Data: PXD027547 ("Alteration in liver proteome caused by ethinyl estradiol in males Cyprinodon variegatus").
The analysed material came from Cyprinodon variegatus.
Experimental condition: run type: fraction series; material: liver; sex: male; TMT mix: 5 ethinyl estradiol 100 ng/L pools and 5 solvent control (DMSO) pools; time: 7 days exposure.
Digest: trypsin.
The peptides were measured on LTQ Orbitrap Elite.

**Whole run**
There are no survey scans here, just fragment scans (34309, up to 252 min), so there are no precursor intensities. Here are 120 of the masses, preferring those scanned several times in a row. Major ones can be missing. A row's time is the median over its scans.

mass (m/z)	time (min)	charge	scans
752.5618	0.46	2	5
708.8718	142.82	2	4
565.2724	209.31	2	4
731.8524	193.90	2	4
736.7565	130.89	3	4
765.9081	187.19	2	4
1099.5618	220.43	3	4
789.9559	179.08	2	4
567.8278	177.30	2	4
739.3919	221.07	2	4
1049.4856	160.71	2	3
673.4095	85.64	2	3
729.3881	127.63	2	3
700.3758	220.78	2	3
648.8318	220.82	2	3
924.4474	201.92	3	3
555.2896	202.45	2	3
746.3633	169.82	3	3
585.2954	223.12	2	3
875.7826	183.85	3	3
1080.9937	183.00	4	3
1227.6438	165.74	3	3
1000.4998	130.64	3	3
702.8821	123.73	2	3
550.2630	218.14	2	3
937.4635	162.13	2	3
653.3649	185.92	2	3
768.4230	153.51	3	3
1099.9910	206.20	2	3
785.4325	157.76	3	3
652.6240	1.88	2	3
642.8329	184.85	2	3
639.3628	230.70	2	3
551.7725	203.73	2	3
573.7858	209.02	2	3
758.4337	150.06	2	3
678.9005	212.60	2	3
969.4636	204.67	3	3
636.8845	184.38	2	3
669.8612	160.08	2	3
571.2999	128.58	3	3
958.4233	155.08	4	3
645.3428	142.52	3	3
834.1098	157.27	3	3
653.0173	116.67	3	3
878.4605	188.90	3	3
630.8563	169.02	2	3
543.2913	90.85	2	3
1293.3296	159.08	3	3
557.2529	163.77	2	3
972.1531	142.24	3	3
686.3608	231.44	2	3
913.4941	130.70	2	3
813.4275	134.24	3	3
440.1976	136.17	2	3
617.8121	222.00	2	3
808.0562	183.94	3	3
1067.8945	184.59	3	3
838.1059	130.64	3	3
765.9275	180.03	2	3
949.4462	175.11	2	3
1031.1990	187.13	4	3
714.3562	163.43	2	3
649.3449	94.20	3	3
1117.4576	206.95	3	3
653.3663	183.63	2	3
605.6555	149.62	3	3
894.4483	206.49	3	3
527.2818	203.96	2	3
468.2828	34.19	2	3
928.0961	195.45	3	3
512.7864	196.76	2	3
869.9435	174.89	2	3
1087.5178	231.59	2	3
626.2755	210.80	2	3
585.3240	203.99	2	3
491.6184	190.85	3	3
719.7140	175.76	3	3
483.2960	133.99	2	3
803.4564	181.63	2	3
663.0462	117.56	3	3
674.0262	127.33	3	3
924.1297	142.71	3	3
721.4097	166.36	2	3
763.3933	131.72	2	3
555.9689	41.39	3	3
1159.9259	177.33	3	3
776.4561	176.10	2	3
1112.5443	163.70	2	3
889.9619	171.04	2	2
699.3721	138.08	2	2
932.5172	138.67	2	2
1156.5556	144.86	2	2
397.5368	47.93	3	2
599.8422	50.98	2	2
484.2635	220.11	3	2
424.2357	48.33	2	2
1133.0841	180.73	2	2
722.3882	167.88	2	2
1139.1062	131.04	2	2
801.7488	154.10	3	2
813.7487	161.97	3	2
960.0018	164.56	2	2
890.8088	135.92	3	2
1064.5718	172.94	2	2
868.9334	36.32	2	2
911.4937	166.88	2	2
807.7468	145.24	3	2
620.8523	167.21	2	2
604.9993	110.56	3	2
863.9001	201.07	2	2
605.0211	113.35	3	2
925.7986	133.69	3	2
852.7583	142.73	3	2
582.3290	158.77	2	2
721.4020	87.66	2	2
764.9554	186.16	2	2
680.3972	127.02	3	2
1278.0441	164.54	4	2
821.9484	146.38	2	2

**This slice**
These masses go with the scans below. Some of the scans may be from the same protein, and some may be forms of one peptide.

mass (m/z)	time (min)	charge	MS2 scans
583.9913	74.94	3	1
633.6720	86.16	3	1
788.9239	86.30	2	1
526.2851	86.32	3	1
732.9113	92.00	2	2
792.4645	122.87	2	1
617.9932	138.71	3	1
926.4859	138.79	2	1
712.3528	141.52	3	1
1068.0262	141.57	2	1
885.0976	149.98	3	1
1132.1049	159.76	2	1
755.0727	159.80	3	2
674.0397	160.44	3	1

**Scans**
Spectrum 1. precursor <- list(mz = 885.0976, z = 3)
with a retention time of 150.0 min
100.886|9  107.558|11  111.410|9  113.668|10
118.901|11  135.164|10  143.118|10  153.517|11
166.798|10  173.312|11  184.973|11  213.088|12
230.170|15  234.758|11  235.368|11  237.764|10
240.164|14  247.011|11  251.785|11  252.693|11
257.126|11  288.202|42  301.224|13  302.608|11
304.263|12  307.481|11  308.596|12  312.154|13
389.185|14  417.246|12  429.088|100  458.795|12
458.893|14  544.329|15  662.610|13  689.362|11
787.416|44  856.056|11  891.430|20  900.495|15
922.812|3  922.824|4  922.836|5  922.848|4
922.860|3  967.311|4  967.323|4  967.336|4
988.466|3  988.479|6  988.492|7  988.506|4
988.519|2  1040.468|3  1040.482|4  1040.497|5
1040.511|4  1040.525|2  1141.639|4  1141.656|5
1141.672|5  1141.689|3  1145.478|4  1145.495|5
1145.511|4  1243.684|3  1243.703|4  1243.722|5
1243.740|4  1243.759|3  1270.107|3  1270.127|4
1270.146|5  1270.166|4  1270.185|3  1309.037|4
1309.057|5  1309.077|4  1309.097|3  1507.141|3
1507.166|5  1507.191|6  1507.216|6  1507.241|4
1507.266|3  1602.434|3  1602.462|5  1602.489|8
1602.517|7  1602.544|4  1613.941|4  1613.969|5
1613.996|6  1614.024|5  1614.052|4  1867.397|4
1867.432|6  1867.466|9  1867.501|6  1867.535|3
Assigned peaks: [(288.202, "y2"), (689.362, "y7"), (891.430, "y9"), (988.492, "y10"), (544.329, "b3"), (787.416, "b5"), (900.495, "b6"), (230.170, "cleaved tag")]
Peptide call: (tmt)-LNSENLC(cam)TEEVFPMAGAGTDLR
Reliability: strong
From: NADH-ubiquinone oxidoreductase 75 kDa subunit, mitochondrial (A0A3Q2FNI3)

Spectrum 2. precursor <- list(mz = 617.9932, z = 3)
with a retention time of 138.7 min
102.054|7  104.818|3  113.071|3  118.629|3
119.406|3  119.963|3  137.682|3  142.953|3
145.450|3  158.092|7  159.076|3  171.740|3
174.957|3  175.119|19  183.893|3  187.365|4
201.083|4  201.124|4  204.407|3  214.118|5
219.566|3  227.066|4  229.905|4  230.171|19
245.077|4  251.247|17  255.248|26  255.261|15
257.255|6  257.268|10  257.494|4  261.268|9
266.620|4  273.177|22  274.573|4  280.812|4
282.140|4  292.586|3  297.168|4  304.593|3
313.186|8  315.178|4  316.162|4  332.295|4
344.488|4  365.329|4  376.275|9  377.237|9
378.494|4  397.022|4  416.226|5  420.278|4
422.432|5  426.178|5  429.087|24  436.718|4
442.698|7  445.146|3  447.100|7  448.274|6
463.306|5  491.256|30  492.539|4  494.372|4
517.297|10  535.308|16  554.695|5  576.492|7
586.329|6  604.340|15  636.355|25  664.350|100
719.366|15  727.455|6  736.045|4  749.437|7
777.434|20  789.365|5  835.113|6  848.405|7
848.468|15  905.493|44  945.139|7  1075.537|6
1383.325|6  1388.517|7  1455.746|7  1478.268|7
Assigned peaks: [(175.119, "y1"), (491.256, "y5"), (604.340, "y6"), (719.366, "y7"), (848.405, "y8"), (1075.537, "y11"), (377.237, "b1"), (448.274, "b2"), (535.308, "b3"), (664.350, "b4"), (777.434, "b5"), (848.468, "b6"), (905.493, "b7"), (158.092, "y1-NH3"), (315.178, "y3-H2O"), (316.162, "y3-NH3"), (416.226, "y4-H2O"), (586.329, "y6-H2O"), (517.297, "b3-H2O"), (420.278, "a2"), (636.355, "a4"), (749.437, "a5"), (159.076, "internal AS"), (227.066, "internal ED-H2O"), (245.077, "internal ED"), (102.054, "imm. E"), (230.171, "cleaved tag")]
Peptide call: (tmt)-FASEIAGVEDLGTTGR
Reliability: very strong
From: NADH-ubiquinone oxidoreductase 75 kDa subunit, mitochondrial (A0A3Q2FNI3)

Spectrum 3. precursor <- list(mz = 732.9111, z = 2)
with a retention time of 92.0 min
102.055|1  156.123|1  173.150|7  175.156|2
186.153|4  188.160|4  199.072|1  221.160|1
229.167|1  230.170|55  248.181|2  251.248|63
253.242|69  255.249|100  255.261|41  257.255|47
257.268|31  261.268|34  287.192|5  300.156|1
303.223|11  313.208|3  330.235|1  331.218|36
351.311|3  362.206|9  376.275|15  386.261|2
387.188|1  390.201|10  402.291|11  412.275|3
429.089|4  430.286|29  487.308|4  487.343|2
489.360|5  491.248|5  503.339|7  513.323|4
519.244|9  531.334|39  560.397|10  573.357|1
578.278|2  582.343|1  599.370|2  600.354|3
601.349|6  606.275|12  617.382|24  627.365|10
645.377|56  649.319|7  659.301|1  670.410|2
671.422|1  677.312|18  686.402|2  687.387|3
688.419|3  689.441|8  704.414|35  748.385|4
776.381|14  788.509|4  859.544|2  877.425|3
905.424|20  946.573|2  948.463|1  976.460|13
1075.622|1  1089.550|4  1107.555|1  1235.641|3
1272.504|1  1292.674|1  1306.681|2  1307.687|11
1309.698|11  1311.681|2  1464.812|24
Assigned peaks: [(376.275, "y1"), (489.360, "y2"), (560.397, "y3"), (689.441, "y4"), (788.509, "y5"), (859.544, "y6"), (946.573, "y7"), (1075.622, "y8"), (390.201, "b1"), (519.244, "b2"), (606.275, "b3"), (677.312, "b4"), (776.381, "b5"), (905.424, "b6"), (976.460, "b7"), (1089.550, "b8"), (659.301, "b4-H2O"), (362.206, "a1"), (491.248, "a2"), (578.278, "a3"), (649.319, "a4"), (748.385, "a5"), (877.425, "a6"), (948.463, "a7"), (1464.812, "parent"), (102.055, "imm. E"), (230.170, "cleaved tag")]
Peptide call: (tmt)-C(cam)ESAVEALK(tmt)
Reliability: very strong
From: Vigilin (A0A3Q2GMX5)

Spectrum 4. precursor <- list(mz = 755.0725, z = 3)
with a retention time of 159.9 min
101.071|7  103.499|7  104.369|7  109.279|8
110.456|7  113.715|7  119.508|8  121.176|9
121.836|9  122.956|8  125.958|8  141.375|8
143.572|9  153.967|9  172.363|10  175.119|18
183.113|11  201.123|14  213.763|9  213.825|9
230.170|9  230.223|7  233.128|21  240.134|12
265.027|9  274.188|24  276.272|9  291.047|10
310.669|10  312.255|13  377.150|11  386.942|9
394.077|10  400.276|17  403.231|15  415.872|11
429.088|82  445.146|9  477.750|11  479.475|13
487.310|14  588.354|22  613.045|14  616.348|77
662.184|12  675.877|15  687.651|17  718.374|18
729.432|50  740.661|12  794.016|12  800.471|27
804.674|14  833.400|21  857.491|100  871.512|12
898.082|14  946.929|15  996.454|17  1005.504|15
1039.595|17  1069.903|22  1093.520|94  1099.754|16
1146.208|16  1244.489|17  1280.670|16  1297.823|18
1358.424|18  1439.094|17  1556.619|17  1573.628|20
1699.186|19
Assigned peaks: [(175.119, "y1"), (274.188, "y2"), (403.231, "y3"), (718.374, "y6"), (833.400, "y7"), (996.454, "y8"), (1093.520, "y9"), (400.276, "b2"), (487.310, "b3"), (616.348, "b4"), (729.432, "b5"), (800.471, "b6"), (857.491, "b7"), (1039.595, "b9-H2O"), (588.354, "a4"), (230.170, "cleaved tag")]
Peptide call: (tmt)-AVSELAGVTLPYDSLDEVR
Reliability: very strong
From: NADH-ubiquinone oxidoreductase 75 kDa subunit, mitochondrial (A0A3Q2FNI3)

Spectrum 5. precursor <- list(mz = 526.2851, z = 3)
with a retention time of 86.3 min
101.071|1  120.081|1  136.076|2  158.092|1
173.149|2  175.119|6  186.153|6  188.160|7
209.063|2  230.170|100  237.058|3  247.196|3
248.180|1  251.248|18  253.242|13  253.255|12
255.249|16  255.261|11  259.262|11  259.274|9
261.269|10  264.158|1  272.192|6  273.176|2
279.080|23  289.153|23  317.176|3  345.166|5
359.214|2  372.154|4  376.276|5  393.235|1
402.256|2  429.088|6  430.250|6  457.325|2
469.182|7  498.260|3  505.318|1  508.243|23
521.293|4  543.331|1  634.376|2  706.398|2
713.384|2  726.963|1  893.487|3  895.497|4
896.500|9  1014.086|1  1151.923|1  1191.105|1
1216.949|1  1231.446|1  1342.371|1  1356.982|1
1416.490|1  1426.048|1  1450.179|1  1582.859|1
Assigned peaks: [(376.276, "y1"), (505.318, "y2"), (706.398, "y4"), (359.214, "b1"), (430.250, "b2"), (713.384, "b4"), (402.256, "a2"), (230.170, "cleaved tag")]
Peptide call: (tmt)-EAPWASNSEK(tmt)
Reliability: strong
From: Vigilin (A0A3Q2GMX5)

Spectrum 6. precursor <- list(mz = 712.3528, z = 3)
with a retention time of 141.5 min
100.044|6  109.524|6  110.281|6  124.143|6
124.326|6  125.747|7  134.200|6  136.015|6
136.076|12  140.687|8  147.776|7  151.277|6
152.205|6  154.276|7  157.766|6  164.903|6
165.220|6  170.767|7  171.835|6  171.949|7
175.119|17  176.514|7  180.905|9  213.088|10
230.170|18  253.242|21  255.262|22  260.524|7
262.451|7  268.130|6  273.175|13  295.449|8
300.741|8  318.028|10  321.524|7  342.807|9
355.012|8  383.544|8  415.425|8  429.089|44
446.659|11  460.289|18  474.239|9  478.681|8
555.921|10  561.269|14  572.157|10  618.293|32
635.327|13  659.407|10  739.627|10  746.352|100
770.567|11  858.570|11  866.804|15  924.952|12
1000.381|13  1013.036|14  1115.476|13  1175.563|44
Assigned peaks: [(175.119, "y1"), (460.289, "y4"), (1175.563, "y10"), (474.239, "b2"), (561.269, "b3"), (618.293, "b4"), (746.352, "b5"), (230.170, "cleaved tag")]
Peptide call: (tmt)-DESGQLTPTSWEDALTR
Reliability: strong
From: NADH-ubiquinone oxidoreductase 75 kDa subunit, mitochondrial (A0A3Q2FNI3)

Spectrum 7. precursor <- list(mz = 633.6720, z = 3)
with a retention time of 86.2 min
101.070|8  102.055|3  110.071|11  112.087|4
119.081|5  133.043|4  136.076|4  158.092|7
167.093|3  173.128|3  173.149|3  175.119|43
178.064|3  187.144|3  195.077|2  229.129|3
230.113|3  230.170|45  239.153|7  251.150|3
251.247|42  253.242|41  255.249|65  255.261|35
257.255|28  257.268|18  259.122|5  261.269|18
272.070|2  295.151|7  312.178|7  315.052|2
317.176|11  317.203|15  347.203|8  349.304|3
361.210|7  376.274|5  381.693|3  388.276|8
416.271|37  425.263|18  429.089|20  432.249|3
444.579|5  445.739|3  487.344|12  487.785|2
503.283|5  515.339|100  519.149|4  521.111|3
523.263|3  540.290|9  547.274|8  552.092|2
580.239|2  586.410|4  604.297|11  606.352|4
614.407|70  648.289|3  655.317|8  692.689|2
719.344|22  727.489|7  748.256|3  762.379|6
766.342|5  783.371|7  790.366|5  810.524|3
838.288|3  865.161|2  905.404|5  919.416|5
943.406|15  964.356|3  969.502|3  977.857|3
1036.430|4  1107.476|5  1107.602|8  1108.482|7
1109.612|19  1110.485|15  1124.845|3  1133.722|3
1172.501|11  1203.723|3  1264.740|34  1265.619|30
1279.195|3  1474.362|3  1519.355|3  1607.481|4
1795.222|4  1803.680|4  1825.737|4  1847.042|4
Assigned peaks: [(175.119, "y1"), (312.178, "y2"), (425.263, "y3"), (540.290, "y4"), (655.317, "y5"), (783.371, "y6"), (943.406, "y7"), (1172.501, "y9"), (317.203, "b1"), (416.271, "b2"), (515.339, "b3"), (614.407, "b4"), (727.489, "b5"), (158.092, "y1-NH3"), (295.151, "y2-NH3"), (523.263, "y4-NH3"), (766.342, "y6-NH3"), (810.524, "b6-H2O"), (388.276, "a2"), (487.344, "a3"), (586.410, "a4"), (519.149, "internal C(cam)QDD"), (101.070, "imm. Q"), (110.071, "imm. H"), (112.087, "imm. R-NH3"), (133.043, "imm. C(cam)"), (230.170, "cleaved tag")]
Peptide call: (tmt)-SVVVITQC(cam)QDDLHR
Reliability: very strong
From: NAD-dependent protein deacylase sirtuin-5, mitochondrial (SIRT5, A0A3Q2G5X5)

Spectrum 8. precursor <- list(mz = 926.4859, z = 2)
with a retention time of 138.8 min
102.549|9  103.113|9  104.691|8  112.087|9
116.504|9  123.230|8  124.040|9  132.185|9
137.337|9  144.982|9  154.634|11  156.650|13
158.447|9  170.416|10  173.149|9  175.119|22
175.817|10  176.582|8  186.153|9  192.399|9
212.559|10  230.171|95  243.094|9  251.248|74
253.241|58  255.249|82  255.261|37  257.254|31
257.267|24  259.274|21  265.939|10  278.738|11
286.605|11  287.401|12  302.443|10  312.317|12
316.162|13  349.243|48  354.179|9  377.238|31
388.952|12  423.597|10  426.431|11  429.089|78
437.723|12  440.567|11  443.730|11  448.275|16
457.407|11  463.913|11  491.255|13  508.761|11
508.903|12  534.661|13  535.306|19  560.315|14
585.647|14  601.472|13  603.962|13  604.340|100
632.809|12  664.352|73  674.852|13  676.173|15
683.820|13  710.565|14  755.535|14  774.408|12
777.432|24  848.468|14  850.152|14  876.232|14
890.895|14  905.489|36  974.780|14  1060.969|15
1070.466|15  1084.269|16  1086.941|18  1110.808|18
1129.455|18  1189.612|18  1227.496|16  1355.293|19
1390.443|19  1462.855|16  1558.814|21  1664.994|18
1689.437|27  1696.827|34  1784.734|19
Same neutral mass as scan 2, in a different charge state and at about the same time. Shared peaks include scan 2's b3, b4, b5, b6, b7, y1, y5 and y6.
Assigned peaks: [(175.119, "y1"), (491.255, "y5"), (604.340, "y6"), (377.238, "b1"), (448.275, "b2"), (535.306, "b3"), (664.352, "b4"), (777.432, "b5"), (848.468, "b6"), (905.489, "b7"), (316.162, "y3-NH3"), (349.243, "a1"), (112.087, "imm. R-NH3"), (230.171, "cleaved tag")]
Peptide call: (tmt)-FASEIAGVEDLGTTGR
Reliability: very strong
From: NADH-ubiquinone oxidoreductase 75 kDa subunit, mitochondrial (A0A3Q2FNI3)

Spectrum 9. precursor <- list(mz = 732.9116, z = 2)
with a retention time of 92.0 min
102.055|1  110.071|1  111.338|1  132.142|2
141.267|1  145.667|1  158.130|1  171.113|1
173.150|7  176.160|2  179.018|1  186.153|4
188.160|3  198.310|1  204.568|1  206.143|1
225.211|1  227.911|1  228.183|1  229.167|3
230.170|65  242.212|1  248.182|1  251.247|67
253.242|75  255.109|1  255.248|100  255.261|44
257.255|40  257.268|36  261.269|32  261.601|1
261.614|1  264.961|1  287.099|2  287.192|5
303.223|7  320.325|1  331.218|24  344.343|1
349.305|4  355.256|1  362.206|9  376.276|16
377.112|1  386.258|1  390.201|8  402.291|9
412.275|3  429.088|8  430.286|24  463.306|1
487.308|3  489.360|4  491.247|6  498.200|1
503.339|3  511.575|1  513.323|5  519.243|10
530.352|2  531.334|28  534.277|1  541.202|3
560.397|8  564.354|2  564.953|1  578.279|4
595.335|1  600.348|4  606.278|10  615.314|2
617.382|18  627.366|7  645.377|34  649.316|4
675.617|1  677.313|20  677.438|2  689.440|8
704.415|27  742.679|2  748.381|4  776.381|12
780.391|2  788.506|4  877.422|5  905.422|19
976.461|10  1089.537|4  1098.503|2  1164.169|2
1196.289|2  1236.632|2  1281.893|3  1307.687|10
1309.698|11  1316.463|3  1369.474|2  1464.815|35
Same precursor as scan 3 and at about the same time. Recurring here: that scan's b6, b7, b8, y1, y2, y3, y4 and y5.
Assigned peaks: [(376.276, "y1"), (489.360, "y2"), (560.397, "y3"), (689.440, "y4"), (788.506, "y5"), (390.201, "b1"), (519.243, "b2"), (606.278, "b3"), (677.313, "b4"), (776.381, "b5"), (905.422, "b6"), (976.461, "b7"), (1089.537, "b8"), (362.206, "a1"), (491.247, "a2"), (578.279, "a3"), (649.316, "a4"), (748.381, "a5"), (1464.815, "parent"), (102.055, "imm. E"), (230.170, "cleaved tag")]
Peptide call: (tmt)-C(cam)ESAVEALK(tmt)
Reliability: very strong
From: Vigilin (A0A3Q2GMX5)

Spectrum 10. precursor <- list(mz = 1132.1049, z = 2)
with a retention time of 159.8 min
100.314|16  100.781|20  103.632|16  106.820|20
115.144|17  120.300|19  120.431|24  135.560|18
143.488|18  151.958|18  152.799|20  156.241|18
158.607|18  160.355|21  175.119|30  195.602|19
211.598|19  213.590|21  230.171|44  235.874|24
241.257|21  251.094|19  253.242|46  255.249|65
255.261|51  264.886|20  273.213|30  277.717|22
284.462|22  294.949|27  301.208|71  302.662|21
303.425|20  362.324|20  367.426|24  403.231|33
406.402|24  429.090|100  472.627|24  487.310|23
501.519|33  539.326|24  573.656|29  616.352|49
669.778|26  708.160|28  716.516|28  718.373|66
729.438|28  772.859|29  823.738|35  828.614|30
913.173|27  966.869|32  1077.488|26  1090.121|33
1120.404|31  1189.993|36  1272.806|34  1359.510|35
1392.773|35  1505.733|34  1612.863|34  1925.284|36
The same neutral mass as scan 4, at another charge and at about the same time. Shared peaks include that scan's b3, b4, b5, y1, y3 and y6.
Assigned peaks: [(175.119, "y1"), (403.231, "y3"), (718.373, "y6"), (301.208, "b1"), (487.310, "b3"), (616.352, "b4"), (729.438, "b5"), (273.213, "a1"), (230.171, "cleaved tag")]
Peptide call: (tmt)-AVSELAGVTLPYDSLDEVR
Reliability: strong
From: NADH-ubiquinone oxidoreductase 75 kDa subunit, mitochondrial (A0A3Q2FNI3)

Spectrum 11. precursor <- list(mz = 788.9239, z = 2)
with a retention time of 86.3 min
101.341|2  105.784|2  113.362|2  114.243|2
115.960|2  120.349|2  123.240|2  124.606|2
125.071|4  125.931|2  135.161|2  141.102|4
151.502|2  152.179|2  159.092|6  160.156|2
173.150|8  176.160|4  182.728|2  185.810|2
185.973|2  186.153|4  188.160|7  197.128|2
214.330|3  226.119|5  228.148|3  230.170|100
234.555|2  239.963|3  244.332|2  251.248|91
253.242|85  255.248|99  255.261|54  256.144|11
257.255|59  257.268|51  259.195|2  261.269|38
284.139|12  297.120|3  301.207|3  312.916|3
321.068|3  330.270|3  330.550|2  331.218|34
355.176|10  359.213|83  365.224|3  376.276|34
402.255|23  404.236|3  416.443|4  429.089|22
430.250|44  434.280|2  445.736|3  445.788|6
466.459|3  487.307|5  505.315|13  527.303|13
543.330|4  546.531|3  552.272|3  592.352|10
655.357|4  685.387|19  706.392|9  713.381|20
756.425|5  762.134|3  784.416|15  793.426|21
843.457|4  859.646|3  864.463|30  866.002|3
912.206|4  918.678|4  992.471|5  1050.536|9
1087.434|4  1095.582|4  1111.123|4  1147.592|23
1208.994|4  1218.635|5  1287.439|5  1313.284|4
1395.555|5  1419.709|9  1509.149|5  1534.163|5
Same neutral mass as scan 5, in a different charge state and at about the same time. Recurring here: scan 5's b1, b2, b4, y1, y2 and y4.
Assigned peaks: [(376.276, "y1"), (505.315, "y2"), (592.352, "y3"), (706.392, "y4"), (793.426, "y5"), (864.463, "y6"), (1050.536, "y7"), (1147.592, "y8"), (1218.635, "y9"), (359.213, "b1"), (430.250, "b2"), (527.303, "b3"), (713.381, "b4"), (784.416, "b5"), (487.307, "y2-H2O"), (331.218, "a1"), (402.255, "a2"), (685.387, "a4"), (756.425, "a5"), (355.176, "internal APW"), (159.092, "imm. W"), (230.170, "cleaved tag")]
Peptide call: (tmt)-EAPWASNSEK(tmt)
Reliability: very strong
From: Vigilin (A0A3Q2GMX5)

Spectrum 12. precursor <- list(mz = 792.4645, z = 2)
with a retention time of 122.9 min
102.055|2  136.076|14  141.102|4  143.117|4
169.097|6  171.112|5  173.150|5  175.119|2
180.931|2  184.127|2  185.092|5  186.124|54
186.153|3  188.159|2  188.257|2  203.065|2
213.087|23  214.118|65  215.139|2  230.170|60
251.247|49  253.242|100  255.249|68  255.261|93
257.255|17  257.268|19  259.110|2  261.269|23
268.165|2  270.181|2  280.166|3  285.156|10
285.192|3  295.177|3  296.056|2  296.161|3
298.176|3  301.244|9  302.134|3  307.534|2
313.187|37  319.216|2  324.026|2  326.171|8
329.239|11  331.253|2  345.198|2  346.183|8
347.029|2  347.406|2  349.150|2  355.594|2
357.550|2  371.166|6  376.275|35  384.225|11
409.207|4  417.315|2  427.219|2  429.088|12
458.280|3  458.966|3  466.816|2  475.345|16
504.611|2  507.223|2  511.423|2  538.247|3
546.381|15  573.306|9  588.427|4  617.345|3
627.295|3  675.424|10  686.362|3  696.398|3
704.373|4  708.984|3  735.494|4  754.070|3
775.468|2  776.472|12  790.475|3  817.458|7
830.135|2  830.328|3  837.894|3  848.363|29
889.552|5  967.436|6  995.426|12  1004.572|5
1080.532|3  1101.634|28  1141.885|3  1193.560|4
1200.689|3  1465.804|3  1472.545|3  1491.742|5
Assigned peaks: [(376.275, "y1"), (475.345, "y2"), (546.381, "y3"), (675.424, "y4"), (776.472, "y5"), (889.552, "y6"), (1101.634, "y8"), (214.118, "b2"), (313.187, "b3"), (384.225, "b4"), (295.177, "b3-H2O"), (296.161, "b3-NH3"), (186.124, "a2"), (285.192, "a3"), (268.165, "internal AVP"), (270.181, "internal VVA"), (302.134, "internal TEA"), (326.171, "internal PDI"), (427.219, "internal PDIT"), (627.295, "internal PDITEA"), (102.055, "imm. E"), (230.170, "cleaved tag")]
Peptide call: NVVAVPDITEAVK(tmt)
Reliability: very strong
From: Glycerol-3-phosphate dehydrogenase [NAD(+)] (A0A3Q2DAX6)

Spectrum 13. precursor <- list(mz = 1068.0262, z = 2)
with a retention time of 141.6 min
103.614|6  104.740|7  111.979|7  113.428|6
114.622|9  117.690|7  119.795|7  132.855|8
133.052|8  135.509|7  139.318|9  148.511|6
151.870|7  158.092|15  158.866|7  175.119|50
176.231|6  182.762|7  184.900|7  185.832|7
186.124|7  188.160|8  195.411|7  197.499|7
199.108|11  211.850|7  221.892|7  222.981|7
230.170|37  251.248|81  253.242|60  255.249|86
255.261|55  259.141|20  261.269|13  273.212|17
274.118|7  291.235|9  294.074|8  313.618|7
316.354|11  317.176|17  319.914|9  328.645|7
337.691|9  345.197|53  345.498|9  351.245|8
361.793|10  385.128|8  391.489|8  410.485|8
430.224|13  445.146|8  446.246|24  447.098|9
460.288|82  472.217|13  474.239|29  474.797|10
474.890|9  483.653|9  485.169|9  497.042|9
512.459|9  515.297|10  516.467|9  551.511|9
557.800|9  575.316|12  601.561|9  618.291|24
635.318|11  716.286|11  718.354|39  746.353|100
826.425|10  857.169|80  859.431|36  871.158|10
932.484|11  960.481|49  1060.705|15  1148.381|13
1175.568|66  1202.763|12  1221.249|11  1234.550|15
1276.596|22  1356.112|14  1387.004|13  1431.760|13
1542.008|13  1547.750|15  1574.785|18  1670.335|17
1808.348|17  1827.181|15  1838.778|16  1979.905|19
The same neutral mass as scan 6, at another charge and at about the same time. Shared peaks include scan 6's b2, b4, b5, y1, y4 and y10.
Assigned peaks: [(175.119, "y1"), (460.288, "y4"), (575.316, "y5"), (1175.568, "y10"), (1574.785, "y14"), (345.197, "b1"), (474.239, "b2"), (618.291, "b4"), (746.353, "b5"), (859.431, "b6"), (960.481, "b7"), (158.092, "y1-NH3"), (259.141, "y2-NH3"), (446.246, "a2"), (718.354, "a5"), (932.484, "a7"), (472.217, "internal PTSW"), (716.286, "internal PTSWED"), (230.170, "cleaved tag")]
Peptide call: (tmt)-DESGQLTPTSWEDALTR
Reliability: very strong
From: NADH-ubiquinone oxidoreductase 75 kDa subunit, mitochondrial (A0A3Q2FNI3)

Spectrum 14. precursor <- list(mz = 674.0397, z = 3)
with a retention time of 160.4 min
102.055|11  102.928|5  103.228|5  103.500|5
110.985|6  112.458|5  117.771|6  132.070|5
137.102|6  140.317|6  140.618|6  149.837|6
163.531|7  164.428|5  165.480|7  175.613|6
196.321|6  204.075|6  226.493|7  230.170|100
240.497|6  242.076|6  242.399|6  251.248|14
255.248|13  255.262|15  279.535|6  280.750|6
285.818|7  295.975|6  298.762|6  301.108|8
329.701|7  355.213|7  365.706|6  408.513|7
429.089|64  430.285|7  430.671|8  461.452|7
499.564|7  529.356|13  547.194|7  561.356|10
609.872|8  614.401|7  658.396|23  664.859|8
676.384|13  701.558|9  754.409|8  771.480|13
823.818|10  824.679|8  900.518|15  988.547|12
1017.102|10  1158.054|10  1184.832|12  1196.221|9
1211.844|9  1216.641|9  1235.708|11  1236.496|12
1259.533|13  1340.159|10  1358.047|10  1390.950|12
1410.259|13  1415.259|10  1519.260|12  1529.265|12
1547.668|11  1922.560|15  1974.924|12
Assigned peaks: [(561.356, "y3"), (676.384, "y4"), (430.285, "b2"), (529.356, "b3"), (658.396, "b4"), (771.480, "b5"), (900.518, "b6"), (102.055, "imm. E"), (230.170, "cleaved tag")]
Peptide call: (tmt)-SIVELEAEMLN(deam)GQK(tmt)
Reliability: moderate
From: Glycerol-3-phosphate dehydrogenase [NAD(+)] (A0A3Q2DAX6), if the peptide is right

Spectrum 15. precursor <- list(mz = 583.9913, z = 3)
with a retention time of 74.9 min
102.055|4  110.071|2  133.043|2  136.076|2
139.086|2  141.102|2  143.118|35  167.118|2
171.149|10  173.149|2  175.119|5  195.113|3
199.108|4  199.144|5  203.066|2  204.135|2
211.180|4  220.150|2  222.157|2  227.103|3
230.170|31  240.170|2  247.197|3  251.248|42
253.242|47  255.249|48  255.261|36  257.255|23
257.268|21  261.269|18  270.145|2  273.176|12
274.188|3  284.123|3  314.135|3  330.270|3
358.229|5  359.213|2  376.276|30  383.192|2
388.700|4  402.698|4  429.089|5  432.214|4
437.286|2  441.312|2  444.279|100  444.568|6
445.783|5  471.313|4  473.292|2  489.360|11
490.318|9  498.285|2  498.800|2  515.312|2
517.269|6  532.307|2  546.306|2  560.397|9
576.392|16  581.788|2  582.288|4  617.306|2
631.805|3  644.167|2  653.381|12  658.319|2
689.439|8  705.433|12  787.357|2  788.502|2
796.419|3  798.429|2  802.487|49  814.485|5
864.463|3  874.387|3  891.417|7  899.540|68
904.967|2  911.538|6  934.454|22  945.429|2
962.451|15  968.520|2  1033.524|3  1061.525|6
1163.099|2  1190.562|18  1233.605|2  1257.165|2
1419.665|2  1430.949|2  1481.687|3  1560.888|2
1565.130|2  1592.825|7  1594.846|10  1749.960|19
Relative to scan 9, the neutral mass is about 285.14 Da heavier. Recurring here: that scan's y1, y2, y3, y4 and y5. Shifted by that mass: scan 9's b3 to 891.417 (b5 here), b4 to 962.451 (b6 here), b5 to 1061.525 (b7 here), b6 to 1190.562 (b8 here).
Assigned peaks: [(376.276, "y1"), (489.360, "y2"), (560.397, "y3"), (689.439, "y4"), (788.502, "y5"), (359.213, "b1"), (515.312, "b2"), (402.698, "b4^2"), (891.417, "b5"), (962.451, "b6"), (1061.525, "b7"), (1190.562, "b8"), (498.285, "b2-NH3"), (658.319, "b3-NH3"), (787.357, "b4-NH3"), (874.387, "b5-NH3"), (945.429, "b6-NH3"), (1033.524, "a7"), (1749.960, "parent"), (102.055, "imm. E"), (133.043, "imm. C(cam)"), (230.170, "cleaved tag")]
Peptide call: (tmt)-ERC(cam)ESAVEALK(tmt)
Reliability: strong
From: Vigilin (A0A3Q2GMX5)

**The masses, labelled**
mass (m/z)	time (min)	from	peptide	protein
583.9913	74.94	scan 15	(tmt)-ERC(cam)ESAVEALK(tmt)	Vigilin (A0A3Q2GMX5)
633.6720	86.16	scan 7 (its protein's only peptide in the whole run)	(tmt)-SVVVITQC(cam)QDDLHR	SIRT5 (rests on one peptide)
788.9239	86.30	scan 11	(tmt)-EAPWASNSEK(tmt)	Vigilin (A0A3Q2GMX5)
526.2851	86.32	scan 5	(tmt)-EAPWASNSEK(tmt)	Vigilin (A0A3Q2GMX5)
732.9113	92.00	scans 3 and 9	(tmt)-C(cam)ESAVEALK(tmt)	Vigilin (A0A3Q2GMX5)
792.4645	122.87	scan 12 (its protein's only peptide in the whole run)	NVVAVPDITEAVK(tmt)	Glycerol-3-phosphate dehydrogenase [NAD(+)] (A0A3Q2DAX6) (rests on one peptide)
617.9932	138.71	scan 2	(tmt)-FASEIAGVEDLGTTGR	NADH-ubiquinone oxidoreductase 75 kDa subunit, mitochondrial (A0A3Q2FNI3)
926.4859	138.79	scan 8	(tmt)-FASEIAGVEDLGTTGR	NADH-ubiquinone oxidoreductase 75 kDa subunit, mitochondrial (A0A3Q2FNI3)
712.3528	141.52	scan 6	(tmt)-DESGQLTPTSWEDALTR	NADH-ubiquinone oxidoreductase 75 kDa subunit, mitochondrial (A0A3Q2FNI3)
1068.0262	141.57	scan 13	(tmt)-DESGQLTPTSWEDALTR	NADH-ubiquinone oxidoreductase 75 kDa subunit, mitochondrial (A0A3Q2FNI3)
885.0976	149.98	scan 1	(tmt)-LNSENLC(cam)TEEVFPMAGAGTDLR	NADH-ubiquinone oxidoreductase 75 kDa subunit, mitochondrial (A0A3Q2FNI3)
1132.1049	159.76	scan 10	(tmt)-AVSELAGVTLPYDSLDEVR	NADH-ubiquinone oxidoreductase 75 kDa subunit, mitochondrial (A0A3Q2FNI3)
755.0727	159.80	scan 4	(tmt)-AVSELAGVTLPYDSLDEVR	NADH-ubiquinone oxidoreductase 75 kDa subunit, mitochondrial (A0A3Q2FNI3)
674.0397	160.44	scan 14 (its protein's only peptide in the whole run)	(tmt)-SIVELEAEMLN(deam)GQK(tmt) (uncertain)	Glycerol-3-phosphate dehydrogenase [NAD(+)] (A0A3Q2DAX6), if the peptide is right (rests on one peptide)

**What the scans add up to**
- Scans 1, 2, 4, 6, 8, 10 and 13: 4 peptides of NADH-ubiquinone oxidoreductase 75 kDa subunit, mitochondrial (A0A3Q2FNI3). These scans cover residues 189-204, 313-329, 365-386 and 629-647 of its 731 residues.
- Scans 3, 5, 9, 11 and 15: 3 peptides of Vigilin (A0A3Q2GMX5). These scans cover residues 957-967 and 1232-1241 of its 1270 residues.